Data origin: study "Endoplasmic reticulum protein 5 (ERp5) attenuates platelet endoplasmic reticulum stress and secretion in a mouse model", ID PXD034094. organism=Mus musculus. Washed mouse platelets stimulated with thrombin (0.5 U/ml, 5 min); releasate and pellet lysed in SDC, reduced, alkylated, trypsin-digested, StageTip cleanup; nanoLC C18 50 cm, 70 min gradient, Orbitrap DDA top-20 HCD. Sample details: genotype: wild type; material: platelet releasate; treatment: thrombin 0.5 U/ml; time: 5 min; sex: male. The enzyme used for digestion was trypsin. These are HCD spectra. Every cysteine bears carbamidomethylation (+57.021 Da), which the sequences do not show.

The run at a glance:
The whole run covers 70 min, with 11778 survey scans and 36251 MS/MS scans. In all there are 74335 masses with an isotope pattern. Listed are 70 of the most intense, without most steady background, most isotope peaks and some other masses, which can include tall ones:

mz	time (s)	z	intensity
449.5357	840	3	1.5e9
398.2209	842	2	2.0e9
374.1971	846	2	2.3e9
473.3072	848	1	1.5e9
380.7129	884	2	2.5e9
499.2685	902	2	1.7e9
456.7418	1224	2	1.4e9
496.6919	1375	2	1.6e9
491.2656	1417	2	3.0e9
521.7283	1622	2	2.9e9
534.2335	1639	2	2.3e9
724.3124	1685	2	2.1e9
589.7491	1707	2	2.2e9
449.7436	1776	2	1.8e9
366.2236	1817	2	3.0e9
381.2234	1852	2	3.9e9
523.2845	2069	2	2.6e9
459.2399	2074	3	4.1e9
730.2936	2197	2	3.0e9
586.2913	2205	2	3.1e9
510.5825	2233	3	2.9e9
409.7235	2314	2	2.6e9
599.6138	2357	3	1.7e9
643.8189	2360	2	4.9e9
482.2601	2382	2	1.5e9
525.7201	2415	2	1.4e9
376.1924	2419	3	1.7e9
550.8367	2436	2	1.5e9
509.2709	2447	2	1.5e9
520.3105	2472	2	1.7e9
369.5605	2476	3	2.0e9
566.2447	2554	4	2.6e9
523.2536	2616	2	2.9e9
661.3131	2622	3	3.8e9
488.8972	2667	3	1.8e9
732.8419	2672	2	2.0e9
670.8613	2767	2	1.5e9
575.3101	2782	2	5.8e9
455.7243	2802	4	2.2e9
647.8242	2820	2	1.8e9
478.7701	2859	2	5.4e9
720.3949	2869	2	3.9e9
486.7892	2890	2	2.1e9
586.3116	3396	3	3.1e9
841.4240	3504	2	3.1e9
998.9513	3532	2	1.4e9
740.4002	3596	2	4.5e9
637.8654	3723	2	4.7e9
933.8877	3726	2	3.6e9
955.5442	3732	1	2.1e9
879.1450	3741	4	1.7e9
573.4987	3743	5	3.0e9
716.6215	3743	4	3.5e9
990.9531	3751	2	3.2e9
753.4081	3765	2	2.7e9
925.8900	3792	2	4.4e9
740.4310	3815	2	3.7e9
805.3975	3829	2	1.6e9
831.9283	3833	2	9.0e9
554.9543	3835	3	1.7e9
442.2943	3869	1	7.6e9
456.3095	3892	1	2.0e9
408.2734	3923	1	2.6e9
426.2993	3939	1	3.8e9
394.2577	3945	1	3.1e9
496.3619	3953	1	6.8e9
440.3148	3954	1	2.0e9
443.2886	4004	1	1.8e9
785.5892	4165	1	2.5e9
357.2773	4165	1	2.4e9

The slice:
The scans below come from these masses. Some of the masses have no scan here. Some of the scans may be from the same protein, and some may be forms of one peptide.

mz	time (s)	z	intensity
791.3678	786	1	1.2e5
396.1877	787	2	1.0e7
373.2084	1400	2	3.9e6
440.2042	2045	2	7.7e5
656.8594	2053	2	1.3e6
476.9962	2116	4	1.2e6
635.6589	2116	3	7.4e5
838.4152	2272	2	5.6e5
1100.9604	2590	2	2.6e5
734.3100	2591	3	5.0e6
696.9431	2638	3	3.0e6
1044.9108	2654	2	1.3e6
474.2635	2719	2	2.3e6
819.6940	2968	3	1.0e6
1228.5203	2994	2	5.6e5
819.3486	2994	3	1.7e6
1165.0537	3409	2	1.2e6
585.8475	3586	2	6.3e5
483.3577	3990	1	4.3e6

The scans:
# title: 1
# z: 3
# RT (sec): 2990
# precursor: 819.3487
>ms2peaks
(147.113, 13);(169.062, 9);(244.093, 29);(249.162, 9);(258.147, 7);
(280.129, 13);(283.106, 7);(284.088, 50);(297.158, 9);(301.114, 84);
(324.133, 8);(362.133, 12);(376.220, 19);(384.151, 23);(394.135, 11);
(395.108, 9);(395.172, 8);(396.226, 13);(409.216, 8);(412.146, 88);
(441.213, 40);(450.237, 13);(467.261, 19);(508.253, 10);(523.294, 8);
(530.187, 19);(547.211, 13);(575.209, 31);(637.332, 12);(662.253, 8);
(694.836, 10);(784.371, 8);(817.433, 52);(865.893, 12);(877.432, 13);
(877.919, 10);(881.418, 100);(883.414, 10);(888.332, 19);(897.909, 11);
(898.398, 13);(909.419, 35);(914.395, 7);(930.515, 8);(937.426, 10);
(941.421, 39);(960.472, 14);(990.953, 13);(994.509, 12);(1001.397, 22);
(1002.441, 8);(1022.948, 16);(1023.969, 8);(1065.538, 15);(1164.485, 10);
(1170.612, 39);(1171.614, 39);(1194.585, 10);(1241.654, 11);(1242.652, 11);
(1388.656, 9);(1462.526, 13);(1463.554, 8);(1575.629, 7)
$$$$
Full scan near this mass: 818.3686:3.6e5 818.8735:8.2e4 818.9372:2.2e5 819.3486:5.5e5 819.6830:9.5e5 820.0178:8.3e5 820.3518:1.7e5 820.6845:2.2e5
Annotation: 147.113 y1; 376.220 y3; 523.294 y4; 637.332 y5; 784.371 y6; 881.418 y7; 441.213 y7^2; 994.509 y8; 1065.538 y9; 1194.585 y10; 1388.656 y12; 694.836 y12^2; 897.909 y15^2; 941.421 y16^2; 1022.948 y17^2; 169.062 b2; 284.088 b3; 412.146 b4; 575.209 b5; 662.253 b6; 1462.526 b13; 1575.629 b14; 258.147 y2-NH3; 409.216 y7-CH4SO^2; 909.419 y16-CH4SO^2; 990.953 y17-CH4SO^2; 1164.485 y20-NH3^2; 394.135 b4-H2O; 384.151 a4; 244.093 internal DQ; 301.114 internal GDQ; 324.133 internal GHE; 395.108 internal SCM(+15.99)
Proposed peptide: (-17.03)-QGDQYSCM(+15.99)VGHEALPM(+15.99)NFTQK
Estimated confidence: 99%
From: Ig-like domain-containing protein (Q9DCD9)

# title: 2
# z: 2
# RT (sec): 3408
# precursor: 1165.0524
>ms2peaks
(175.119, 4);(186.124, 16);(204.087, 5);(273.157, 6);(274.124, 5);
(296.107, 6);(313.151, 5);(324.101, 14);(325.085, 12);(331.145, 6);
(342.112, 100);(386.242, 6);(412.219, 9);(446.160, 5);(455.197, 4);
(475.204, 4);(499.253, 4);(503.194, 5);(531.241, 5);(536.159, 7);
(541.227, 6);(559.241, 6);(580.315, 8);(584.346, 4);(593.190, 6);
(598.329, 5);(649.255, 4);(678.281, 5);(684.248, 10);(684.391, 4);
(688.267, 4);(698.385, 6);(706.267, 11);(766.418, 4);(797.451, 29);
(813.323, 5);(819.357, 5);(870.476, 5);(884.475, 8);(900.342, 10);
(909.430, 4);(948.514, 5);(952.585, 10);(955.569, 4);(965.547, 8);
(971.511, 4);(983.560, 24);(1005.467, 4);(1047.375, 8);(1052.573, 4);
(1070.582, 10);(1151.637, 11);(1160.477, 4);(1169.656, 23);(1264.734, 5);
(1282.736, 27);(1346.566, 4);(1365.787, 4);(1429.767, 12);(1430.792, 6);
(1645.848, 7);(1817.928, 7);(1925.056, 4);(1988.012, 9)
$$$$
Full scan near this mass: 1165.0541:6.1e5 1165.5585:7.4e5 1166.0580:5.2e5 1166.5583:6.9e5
Annotation: 342.112 y2; 455.197 y3; 813.323 y7; 900.342 y8; 1047.375 y9; 1160.477 y10; 1346.566 y12; 386.242 b4; 584.346 b6; 698.385 b7; 797.451 b8; 884.475 b9; 983.560 b10; 1070.582 b11; 1169.656 b12; 1282.736 b13; 1429.767 b14; 1645.848 b16; 1817.928 b18; 1988.012 b20; 324.101 y2-H2O; 965.547 b10-H2O; 1052.573 b11-H2O; 1151.637 b12-H2O; 1264.734 b13-H2O; 186.124 internal GK; 273.157 internal SGK; 274.124 internal IC; 313.151 internal PTN; 331.145 internal GIC; 412.219 internal PTNV; 499.253 internal PTNVS
Proposed peptide: LSGKPTNVSVSVIM(+15.99)SEGDGICY
Estimated confidence: 99%
From: Ig-like domain-containing protein (Q9DCD9)

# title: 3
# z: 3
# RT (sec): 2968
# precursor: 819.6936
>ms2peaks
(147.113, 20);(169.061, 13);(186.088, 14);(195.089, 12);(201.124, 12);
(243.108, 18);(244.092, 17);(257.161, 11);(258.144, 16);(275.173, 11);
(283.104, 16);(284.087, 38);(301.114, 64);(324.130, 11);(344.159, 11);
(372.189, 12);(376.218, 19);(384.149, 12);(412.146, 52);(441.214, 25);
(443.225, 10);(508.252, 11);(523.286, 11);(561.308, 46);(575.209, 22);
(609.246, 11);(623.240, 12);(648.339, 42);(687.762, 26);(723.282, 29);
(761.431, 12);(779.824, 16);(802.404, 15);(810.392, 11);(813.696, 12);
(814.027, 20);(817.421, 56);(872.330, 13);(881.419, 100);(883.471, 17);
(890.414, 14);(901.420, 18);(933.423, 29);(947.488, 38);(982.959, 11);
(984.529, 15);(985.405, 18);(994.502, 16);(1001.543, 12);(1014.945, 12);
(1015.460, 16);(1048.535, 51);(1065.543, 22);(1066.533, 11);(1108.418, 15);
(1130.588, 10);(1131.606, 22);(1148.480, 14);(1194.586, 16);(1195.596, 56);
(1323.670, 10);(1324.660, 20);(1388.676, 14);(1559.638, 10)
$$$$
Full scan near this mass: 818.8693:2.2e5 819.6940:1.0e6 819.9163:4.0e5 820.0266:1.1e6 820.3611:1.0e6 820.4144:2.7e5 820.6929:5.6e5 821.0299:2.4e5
Compared with scan 1, the neutral mass is about 1.03 Da heavier. Recurring here: scan 1's y3, y4, y7, y7^2, y8, y9, y10 and y12.
Annotation: 147.113 y1; 275.173 y2; 376.218 y3; 523.286 y4; 881.419 y7; 441.214 y7^2; 994.502 y8; 1065.543 y9; 1194.586 y10; 1388.676 y12; 933.423 y16^2; 1014.945 y17^2; 186.088 b2; 301.114 b3; 257.161 y2-H2O; 258.144 y2-NH3; 817.421 y7-CH4SO; 1001.543 y9-CH4SO; 1130.588 y10-CH4SO; 1324.660 y12-CH4SO; 901.420 y16-CH4SO^2; 982.959 y17-CH4SO^2; 169.061 b2-NH3; 283.104 b3-H2O; 284.087 b3-NH3; 412.146 b4-NH3; 575.209 b5-NH3; 1108.418 b10-H2O; 623.240 b11-H2O^2; 687.762 b12-H2O^2; 723.282 b13-H2O^2; 1559.638 b14-NH3; 779.824 b14-H2O^2; 813.696 precursor-H2O^3; 814.027 precursor-NH3^3; 195.089 internal GH; 244.092 internal DQ; 324.130 internal GHE
Proposed peptide: QGDQYSCMVGHEALPM(+15.99)NFTQK
Estimated confidence: 99%
From: Ig-like domain-containing protein (Q9DCD9)

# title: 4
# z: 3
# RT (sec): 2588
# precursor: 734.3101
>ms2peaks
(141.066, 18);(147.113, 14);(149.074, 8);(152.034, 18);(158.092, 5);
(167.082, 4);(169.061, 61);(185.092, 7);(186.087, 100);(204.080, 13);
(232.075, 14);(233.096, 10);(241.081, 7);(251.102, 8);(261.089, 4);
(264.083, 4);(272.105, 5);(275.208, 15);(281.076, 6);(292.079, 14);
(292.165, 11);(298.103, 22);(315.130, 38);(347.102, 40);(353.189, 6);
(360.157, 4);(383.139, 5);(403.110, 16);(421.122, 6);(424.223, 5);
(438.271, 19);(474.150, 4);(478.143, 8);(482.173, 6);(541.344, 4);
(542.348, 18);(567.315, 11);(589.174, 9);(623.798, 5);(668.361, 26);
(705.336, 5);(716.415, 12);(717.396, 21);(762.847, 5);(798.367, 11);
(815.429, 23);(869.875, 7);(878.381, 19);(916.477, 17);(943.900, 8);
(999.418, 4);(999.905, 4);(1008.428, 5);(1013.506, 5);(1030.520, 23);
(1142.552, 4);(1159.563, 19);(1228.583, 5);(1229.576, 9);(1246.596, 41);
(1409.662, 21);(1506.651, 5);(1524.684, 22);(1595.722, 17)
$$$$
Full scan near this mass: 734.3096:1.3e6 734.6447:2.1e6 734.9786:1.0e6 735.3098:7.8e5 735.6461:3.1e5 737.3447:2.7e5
Annotation: 147.113 y1; 275.208 y2; 438.271 y3; 567.315 y4; 668.361 y5; 815.429 y6; 916.477 y7; 1030.520 y8; 1159.563 y9; 1246.596 y10; 623.798 y10^2; 1409.662 y11; 705.336 y11^2; 1524.684 y12; 762.847 y12^2; 1595.722 y13; 798.367 y13^2; 878.381 y14^2; 943.900 y15^2; 1008.428 y16^2; 186.087 b2; 315.130 b3; 1228.583 y10-H2O; 1229.576 y10-NH3; 869.875 y14-NH3^2; 999.418 y16-H2O^2; 999.905 y16-NH3^2; 169.061 b2-NH3; 298.103 b3-NH3; 589.174 b5-NH3; 158.092 a2; 204.080 internal CA-CO; 232.075 internal CA; 233.096 internal EM-CO; 251.102 internal YS; 261.089 internal EM; 264.083 internal MC-CO; 292.079 internal MC; 292.165 internal YK; 347.102 internal CAD; 403.110 internal EMC-H2O; 421.122 internal EMC; 478.143 internal MCAD
Proposed peptide: GQEMCADYSENTFTEYKK
Estimated confidence: 99%
From: Vitamin D-binding protein (Gc, P21614)

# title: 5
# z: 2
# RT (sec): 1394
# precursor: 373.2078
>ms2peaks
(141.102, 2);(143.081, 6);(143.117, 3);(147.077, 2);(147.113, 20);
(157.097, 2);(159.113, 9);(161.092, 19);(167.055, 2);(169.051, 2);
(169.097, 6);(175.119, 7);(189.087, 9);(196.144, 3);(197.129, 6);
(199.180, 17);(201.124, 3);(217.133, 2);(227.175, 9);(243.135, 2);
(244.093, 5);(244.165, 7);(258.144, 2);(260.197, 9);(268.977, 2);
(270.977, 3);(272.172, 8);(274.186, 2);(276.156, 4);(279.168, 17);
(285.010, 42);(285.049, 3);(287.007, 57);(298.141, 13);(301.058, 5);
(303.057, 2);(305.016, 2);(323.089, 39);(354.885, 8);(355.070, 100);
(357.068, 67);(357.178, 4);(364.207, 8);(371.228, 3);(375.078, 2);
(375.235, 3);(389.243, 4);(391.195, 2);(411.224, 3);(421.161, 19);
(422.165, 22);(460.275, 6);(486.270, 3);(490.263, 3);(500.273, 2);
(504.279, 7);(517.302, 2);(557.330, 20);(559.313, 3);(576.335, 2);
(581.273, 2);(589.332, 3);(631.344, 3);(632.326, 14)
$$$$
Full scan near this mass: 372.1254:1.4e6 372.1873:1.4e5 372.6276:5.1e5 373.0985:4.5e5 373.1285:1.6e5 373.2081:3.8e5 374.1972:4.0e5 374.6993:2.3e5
Annotation: 147.113 y1; 260.197 y2; 389.243 y3; 460.275 y4; 557.330 y5; 279.168 y5^2; 189.087 b2; 357.178 b4; 371.228 y3-H2O; 161.092 a2; 258.144 a3; 364.207 precursor-H2O^2
Proposed peptide: TSPAELK
Estimated confidence: 95%
From: Vitamin D-binding protein (Gc, P21614)

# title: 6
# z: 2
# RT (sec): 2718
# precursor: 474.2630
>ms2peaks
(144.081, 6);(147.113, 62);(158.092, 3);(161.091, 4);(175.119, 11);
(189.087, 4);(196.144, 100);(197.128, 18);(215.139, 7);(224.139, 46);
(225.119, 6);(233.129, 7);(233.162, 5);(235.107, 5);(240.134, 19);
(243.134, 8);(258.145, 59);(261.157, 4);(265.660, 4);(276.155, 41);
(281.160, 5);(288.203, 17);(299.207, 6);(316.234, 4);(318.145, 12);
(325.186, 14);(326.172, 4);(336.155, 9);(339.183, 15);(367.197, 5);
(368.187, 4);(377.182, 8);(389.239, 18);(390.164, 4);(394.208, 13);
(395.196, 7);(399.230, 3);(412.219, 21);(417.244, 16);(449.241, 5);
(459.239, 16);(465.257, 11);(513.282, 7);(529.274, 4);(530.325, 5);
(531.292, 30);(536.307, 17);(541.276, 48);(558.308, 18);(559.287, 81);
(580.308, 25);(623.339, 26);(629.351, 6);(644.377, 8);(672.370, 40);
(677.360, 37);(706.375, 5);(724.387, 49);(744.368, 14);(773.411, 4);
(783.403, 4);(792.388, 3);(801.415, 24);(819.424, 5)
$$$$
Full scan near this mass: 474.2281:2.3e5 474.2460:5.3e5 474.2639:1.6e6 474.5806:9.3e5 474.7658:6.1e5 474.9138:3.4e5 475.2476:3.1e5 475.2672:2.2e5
Annotation: nothing assigned
Proposed peptide: no peptide assigned

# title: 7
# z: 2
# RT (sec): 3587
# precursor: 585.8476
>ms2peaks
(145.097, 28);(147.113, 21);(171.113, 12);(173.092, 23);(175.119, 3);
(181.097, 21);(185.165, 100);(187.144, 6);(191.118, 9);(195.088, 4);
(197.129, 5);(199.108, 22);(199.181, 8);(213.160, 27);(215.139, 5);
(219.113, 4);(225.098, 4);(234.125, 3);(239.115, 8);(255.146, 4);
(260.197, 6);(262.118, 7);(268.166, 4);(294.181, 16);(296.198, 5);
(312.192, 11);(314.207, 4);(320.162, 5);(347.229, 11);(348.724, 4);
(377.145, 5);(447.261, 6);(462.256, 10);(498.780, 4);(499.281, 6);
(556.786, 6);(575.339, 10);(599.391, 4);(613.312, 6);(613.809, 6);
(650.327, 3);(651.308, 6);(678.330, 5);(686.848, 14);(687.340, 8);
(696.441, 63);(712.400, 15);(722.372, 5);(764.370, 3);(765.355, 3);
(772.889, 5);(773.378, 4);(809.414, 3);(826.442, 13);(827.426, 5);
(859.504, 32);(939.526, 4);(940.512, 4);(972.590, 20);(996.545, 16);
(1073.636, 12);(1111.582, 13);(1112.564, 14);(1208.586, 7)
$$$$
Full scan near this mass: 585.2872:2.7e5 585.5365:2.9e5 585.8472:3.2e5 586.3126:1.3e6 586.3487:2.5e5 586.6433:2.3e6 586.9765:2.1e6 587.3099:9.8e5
Annotation: 175.119 y1; 599.391 y5; 696.441 y6; 348.724 y6^2; 859.504 y7; 972.590 y8; 1073.636 y9; 199.108 b2; 312.192 b3; 255.146 y2-NH3; 181.097 b2-H2O; 294.181 b3-H2O; 171.113 a2
Proposed peptide: PTIYPLTLPR
Estimated confidence: 99%
From: Ig-like domain-containing protein (Q9DCD9)

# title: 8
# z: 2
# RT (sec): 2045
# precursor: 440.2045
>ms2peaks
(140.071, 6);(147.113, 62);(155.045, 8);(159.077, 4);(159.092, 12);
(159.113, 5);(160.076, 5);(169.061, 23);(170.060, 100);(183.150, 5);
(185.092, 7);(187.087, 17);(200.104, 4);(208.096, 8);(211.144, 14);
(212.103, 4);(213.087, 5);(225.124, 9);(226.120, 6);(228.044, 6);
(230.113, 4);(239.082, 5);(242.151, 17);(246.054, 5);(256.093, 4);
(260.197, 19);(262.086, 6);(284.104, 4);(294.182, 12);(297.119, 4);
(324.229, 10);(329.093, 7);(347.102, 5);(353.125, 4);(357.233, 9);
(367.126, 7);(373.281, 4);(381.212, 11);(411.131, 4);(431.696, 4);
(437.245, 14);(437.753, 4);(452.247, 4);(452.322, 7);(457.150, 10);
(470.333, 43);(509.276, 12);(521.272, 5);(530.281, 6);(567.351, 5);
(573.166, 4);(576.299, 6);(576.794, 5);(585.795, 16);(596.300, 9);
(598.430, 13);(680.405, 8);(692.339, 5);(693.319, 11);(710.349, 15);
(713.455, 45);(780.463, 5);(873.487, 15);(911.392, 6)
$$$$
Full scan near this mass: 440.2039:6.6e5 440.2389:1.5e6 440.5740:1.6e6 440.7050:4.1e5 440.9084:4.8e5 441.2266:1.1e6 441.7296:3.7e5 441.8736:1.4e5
Annotation: 147.113 y1; 294.182 y2; 381.212 y3; 452.247 y4; 509.276 y5; 596.300 y6; 693.319 y7; 284.104 b2; 353.125 b3-H2O; 411.131 b4-NH3; 431.696 precursor-NH3^2; 159.092 immonium W
Proposed peptide: WN(-17.03)SGASFK
Estimated confidence: 70%
From: Ig-like domain-containing protein (Q9DCD9), if the peptide is right

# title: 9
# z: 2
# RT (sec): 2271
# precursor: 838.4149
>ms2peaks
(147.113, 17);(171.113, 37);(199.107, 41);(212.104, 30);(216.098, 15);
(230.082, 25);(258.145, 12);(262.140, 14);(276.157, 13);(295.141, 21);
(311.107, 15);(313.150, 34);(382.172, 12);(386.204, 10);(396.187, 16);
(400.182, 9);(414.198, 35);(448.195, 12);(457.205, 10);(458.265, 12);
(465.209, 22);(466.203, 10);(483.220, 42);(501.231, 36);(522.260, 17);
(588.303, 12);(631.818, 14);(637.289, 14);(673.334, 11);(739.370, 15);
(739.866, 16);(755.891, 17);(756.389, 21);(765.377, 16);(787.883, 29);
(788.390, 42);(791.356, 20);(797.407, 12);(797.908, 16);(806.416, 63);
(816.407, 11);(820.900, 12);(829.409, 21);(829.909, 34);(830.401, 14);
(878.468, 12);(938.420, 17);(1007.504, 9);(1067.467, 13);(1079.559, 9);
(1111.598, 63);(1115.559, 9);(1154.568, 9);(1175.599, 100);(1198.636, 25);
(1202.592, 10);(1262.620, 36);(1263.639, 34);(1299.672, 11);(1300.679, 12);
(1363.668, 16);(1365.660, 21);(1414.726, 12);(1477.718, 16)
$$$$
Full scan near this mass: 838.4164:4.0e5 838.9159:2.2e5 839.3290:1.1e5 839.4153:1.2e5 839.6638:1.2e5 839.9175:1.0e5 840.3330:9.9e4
Annotation: 147.113 y1; 276.157 y2; 522.260 y4; 637.289 y5; 765.377 y6; 878.468 y7; 1007.504 y8; 1175.599 y10; 588.303 y10^2; 1262.620 y11; 631.818 y11^2; 1363.668 y12; 1477.718 y13; 739.370 y13^2; 787.883 y14^2; 199.107 b2; 313.150 b3; 414.198 b4; 501.231 b5; 1154.568 b11; 258.145 y2-H2O; 458.265 y4-CH4SO; 1111.598 y10-CH4SO; 1198.636 y11-CH4SO; 1299.672 y12-CH4SO; 673.334 y12-H2O^2; 755.891 y14-CH4SO^2; 295.141 b3-H2O; 396.187 b4-H2O; 483.220 b5-H2O; 171.113 a2; 386.204 a4; 806.416 precursor-CH4SO^2; 829.409 precursor-H2O^2; 829.909 precursor-NH3^2; 212.104 internal PN; 216.098 internal NT; 400.182 internal PNTS; 739.866 y13^2 isotope; 756.389 y14-CH4SO^2 isotope; 788.390 y14^2 isotope; 1300.679 y12-CH4SO isotope
Proposed peptide: TPNTSPAELKDM(+15.99)VEK
Estimated confidence: 99%
From: Vitamin D-binding protein (Gc, P21614)

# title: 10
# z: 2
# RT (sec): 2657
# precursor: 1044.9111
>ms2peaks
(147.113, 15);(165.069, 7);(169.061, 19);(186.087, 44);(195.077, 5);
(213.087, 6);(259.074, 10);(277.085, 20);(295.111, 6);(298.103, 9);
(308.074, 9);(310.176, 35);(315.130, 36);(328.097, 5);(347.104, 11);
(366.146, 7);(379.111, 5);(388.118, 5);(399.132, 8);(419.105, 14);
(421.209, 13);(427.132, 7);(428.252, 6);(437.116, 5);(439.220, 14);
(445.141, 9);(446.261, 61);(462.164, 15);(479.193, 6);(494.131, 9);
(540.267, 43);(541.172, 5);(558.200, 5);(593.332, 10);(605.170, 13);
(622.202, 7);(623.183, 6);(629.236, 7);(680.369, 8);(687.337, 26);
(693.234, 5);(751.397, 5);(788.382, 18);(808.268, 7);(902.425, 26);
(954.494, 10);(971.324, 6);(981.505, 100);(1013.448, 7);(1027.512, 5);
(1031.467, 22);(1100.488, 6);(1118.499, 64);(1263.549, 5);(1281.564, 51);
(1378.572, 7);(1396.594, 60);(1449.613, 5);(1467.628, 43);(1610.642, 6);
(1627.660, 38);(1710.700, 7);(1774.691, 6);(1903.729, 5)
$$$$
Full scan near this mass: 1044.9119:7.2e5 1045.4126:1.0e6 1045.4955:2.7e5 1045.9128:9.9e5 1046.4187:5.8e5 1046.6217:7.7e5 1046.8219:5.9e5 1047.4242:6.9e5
Relative to scan 4, the neutral mass is about 112.10 Da lighter. Recurring here: scan 4's b2, b3 and y1.
Annotation: 147.113 y1; 310.176 y2; 439.220 y3; 540.267 y4; 687.337 y5; 788.382 y6; 902.425 y7; 1031.467 y8; 1118.499 y9; 1281.564 y10; 1396.594 y11; 1467.628 y12; 1627.660 y13; 1774.691 y14; 1903.729 y15; 186.087 b2; 315.130 b3; 462.164 b4; 622.202 b5; 693.234 b6; 971.324 b8; 421.209 y3-H2O; 1100.488 y9-H2O; 1263.549 y10-H2O; 1378.572 y11-H2O; 1449.613 y12-H2O; 1610.642 y13-NH3; 1710.700 y14-CH4SO; 169.061 b2-NH3; 298.103 b3-NH3; 445.141 b4-NH3; 558.200 b5-CH4SO; 605.170 b5-NH3; 629.236 b6-CH4SO; 259.074 internal EM(+15.99)-H2O; 277.085 internal EM(+15.99); 308.074 internal M(+15.99)C; 347.104 internal CAD; 379.111 internal M(+15.99)CA; 419.105 internal EM(+15.99)C-H2O; 437.116 internal EM(+15.99)C
Proposed peptide: GQEM(+15.99)CADYSENTFTEYK
Estimated confidence: 99%
From: Vitamin D-binding protein (Gc, P21614)

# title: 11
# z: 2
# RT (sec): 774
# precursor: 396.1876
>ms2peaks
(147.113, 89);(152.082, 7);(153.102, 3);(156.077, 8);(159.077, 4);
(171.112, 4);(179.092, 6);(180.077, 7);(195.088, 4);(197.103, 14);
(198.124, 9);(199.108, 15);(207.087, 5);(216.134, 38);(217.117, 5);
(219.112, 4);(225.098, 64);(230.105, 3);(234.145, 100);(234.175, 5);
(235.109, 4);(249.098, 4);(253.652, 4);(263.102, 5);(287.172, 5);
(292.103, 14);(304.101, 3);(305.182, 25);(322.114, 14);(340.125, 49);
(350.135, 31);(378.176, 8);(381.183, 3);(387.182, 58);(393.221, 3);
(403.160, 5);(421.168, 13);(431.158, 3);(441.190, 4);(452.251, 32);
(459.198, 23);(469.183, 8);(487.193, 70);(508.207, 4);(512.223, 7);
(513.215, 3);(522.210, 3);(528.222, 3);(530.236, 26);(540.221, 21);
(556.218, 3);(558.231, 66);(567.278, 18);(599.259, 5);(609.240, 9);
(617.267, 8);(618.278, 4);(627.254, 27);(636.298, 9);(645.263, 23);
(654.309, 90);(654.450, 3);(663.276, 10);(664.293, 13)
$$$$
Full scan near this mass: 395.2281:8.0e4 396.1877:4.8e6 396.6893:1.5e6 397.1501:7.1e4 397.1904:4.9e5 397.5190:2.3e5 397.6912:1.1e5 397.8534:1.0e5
Annotation: 147.113 y1; 234.145 y2; 305.182 y3; 452.251 y4; 567.278 y5; 654.309 y6; 225.098 b2; 340.125 b3; 487.193 b4; 558.231 b5; 645.263 b6; 216.134 y2-H2O; 217.117 y2-NH3; 287.172 y3-H2O; 636.298 y6-H2O; 207.087 b2-H2O; 322.114 b3-H2O; 469.183 b4-H2O; 540.221 b5-H2O; 627.254 b6-H2O; 197.103 a2; 459.198 a4; 530.236 a5; 617.267 a6; 387.182 precursor-H2O^2; 159.077 internal AS; 219.112 internal FA; 235.109 internal DF-CO; 263.102 internal DF; 350.135 internal SDF
Proposed peptide: HSDFASK
Estimated confidence: 99%
From: Vitamin D-binding protein (Gc, P21614)

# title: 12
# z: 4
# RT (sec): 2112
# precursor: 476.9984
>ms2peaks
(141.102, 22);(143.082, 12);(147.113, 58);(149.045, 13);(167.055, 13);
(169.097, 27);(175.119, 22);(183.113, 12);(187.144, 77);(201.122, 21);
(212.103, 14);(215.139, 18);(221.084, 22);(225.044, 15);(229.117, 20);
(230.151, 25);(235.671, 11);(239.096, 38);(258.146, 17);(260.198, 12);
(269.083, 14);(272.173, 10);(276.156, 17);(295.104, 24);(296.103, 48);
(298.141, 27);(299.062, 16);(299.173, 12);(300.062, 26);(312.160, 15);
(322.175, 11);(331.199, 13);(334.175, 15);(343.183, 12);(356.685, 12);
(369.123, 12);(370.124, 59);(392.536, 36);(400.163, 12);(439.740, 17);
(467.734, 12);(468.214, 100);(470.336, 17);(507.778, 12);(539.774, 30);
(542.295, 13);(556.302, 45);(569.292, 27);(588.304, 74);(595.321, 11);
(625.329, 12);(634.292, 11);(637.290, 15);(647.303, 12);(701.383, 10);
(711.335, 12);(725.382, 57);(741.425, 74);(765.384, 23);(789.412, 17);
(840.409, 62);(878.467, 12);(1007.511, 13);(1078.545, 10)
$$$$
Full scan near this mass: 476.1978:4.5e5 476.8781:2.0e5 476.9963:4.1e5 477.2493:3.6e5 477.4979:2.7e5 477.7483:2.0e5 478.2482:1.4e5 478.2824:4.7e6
Relative to scan 9, the neutral mass is about 229.15 Da heavier. The peaks in common include scan 9's y1, y2, y5, y6, y7, y8 and y10^2. Shifted by that mass: that scan's b3 to 542.295 (b5 here).
Annotation: 147.113 y1; 276.156 y2; 637.290 y5; 765.384 y6; 878.467 y7; 439.740 y7^2; 1007.511 y8; 1078.545 y9; 539.774 y9^2; 588.304 y10^2; 392.536 y10^3; 230.151 b2; 331.199 b3; 542.295 b5; 322.175 b6^2; 258.146 y2-H2O; 701.383 y6-CH4SO; 507.778 y9-CH4SO^2; 556.302 y10-CH4SO^2; 625.329 b6-H2O; 356.685 b7-H2O^2; 298.141 internal PAE
Proposed peptide: TKTPNTSPAELKDM(+15.99)VEK
Estimated confidence: 99%
From: Vitamin D-binding protein (Gc, P21614)

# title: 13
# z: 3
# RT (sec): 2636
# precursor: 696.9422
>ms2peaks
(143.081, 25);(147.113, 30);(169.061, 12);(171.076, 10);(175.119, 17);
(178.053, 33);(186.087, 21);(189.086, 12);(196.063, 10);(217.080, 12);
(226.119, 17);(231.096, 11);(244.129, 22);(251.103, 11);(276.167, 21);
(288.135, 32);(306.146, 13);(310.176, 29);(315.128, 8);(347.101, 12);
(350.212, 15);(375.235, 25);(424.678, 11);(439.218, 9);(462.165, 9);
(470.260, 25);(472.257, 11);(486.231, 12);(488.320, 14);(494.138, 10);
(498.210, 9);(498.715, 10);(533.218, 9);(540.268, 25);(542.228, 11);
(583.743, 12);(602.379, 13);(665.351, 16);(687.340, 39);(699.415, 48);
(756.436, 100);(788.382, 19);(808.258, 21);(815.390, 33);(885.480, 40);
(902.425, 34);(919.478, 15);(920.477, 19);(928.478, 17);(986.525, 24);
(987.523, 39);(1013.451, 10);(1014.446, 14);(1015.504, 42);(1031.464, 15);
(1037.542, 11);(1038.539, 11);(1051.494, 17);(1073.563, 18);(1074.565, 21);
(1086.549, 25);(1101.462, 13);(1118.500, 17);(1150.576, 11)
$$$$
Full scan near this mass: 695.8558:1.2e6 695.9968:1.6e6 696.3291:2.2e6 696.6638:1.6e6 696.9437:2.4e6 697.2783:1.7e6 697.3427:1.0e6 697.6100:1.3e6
The same neutral mass as scan 10, in a different charge state and at about the same time. Shared peaks include that scan's y2, y3, y4, y5, y6, y7, y8 and y9.
Annotation: 147.113 y1; 310.176 y2; 439.218 y3; 540.268 y4; 687.340 y5; 788.382 y6; 902.425 y7; 1031.464 y8; 1118.500 y9; 186.087 b2; 315.128 b3; 462.165 b4; 808.258 b7; 1013.451 y8-H2O; 1014.446 y8-NH3; 1101.462 y9-NH3; 169.061 b2-NH3; 347.101 internal CAD; 494.138 internal M(+15.99)CAD
Proposed peptide: GQEM(+15.99)CADYSENTFTEYK
Estimated confidence: 99%
From: Vitamin D-binding protein (Gc, P21614)

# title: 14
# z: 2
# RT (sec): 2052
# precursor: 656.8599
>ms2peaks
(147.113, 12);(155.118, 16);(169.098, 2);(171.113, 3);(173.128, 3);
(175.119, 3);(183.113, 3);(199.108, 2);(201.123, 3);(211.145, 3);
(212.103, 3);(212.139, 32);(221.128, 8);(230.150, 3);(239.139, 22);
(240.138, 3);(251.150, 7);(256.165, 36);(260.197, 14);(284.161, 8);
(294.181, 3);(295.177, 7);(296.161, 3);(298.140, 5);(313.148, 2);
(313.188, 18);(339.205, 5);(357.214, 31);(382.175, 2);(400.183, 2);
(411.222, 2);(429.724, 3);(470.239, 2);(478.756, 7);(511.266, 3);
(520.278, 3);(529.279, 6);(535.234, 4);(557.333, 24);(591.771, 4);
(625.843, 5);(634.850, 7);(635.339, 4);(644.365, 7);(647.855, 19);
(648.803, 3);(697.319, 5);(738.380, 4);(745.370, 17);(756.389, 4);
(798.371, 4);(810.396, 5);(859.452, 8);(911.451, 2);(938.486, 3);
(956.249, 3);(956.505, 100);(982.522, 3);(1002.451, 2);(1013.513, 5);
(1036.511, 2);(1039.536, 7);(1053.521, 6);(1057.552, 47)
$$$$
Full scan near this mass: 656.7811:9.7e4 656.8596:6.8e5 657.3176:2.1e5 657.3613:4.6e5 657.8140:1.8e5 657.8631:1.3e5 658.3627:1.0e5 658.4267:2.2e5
Compared with scan 5, the neutral mass is about 567.30 Da heavier. The peaks in common include scan 5's y1, y2 and y5. Moved by the same mass: that scan's b2 to 756.389 (b7 here).
Annotation: 147.113 y1; 260.197 y2; 557.333 y5; 644.365 y6; 859.452 y8; 956.505 y9; 478.756 y9^2; 1057.552 y10; 529.279 y10^2; 256.165 b2; 357.214 b3; 756.389 b7; 1053.521 b10; 938.486 y9-H2O; 470.239 y9-NH3^2; 1039.536 y10-H2O; 520.278 y10-H2O^2; 239.139 b2-NH3; 339.205 b3-H2O; 738.380 b7-H2O; 647.855 precursor-H2O^2; 169.098 internal PA; 171.113 internal TP-CO; 199.108 internal TP; 212.103 internal PN; 212.139 internal KT-H2O; 230.150 internal KT; 298.140 internal PAE; 400.183 internal PNTS; 411.222 internal PAEL
Proposed peptide: (+26.02)-TKTPNTSPAELK
Estimated confidence: 60%
From: Vitamin D-binding protein (Gc, P21614), if the peptide is right

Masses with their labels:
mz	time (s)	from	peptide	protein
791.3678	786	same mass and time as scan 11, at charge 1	HSDFASK	Gc
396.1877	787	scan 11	HSDFASK	Gc
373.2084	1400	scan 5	TSPAELK	Gc
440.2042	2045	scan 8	WN(-17.03)SGASFK (uncertain)	Ig-like domain-containing protein (Q9DCD9), if the peptide is right
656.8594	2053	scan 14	(+26.02)-TKTPNTSPAELK (uncertain)	Gc, if the peptide is right
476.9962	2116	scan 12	TKTPNTSPAELKDM(+15.99)VEK	Gc
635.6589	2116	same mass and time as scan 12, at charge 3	TKTPNTSPAELKDM(+15.99)VEK	Gc
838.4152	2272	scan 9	TPNTSPAELKDM(+15.99)VEK	Gc
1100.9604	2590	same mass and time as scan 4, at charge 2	GQEMCADYSENTFTEYKK	Gc
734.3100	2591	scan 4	GQEMCADYSENTFTEYKK	Gc
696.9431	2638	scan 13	GQEM(+15.99)CADYSENTFTEYK	Gc
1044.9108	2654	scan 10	GQEM(+15.99)CADYSENTFTEYK	Gc
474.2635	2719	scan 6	not assigned	-
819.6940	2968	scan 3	QGDQYSCMVGHEALPM(+15.99)NFTQK	Ig-like domain-containing protein (Q9DCD9)
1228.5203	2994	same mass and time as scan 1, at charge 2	(-17.03)-QGDQYSCM(+15.99)VGHEALPM(+15.99)NFTQK	Ig-like domain-containing protein (Q9DCD9)
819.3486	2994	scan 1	(-17.03)-QGDQYSCM(+15.99)VGHEALPM(+15.99)NFTQK	Ig-like domain-containing protein (Q9DCD9)
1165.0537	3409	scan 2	LSGKPTNVSVSVIM(+15.99)SEGDGICY	Ig-like domain-containing protein (Q9DCD9)
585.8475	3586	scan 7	PTIYPLTLPR	Ig-like domain-containing protein (Q9DCD9)
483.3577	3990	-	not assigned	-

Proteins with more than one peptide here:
- Scans 1, 2, 3 and 7: 3 peptides of Ig-like domain-containing protein (Q9DCD9). These scans cover residues 88-97, 380-400 and 405-426 of its 426 residues. Scan 8 may belong here too.
- Scans 4, 5, 9, 10, 11, 12 and 13: 6 peptides of Vitamin D-binding protein (Gc, P21614). These scans cover residues 403-420 and 428-451 of its 476 residues. Scan 14 may belong here too.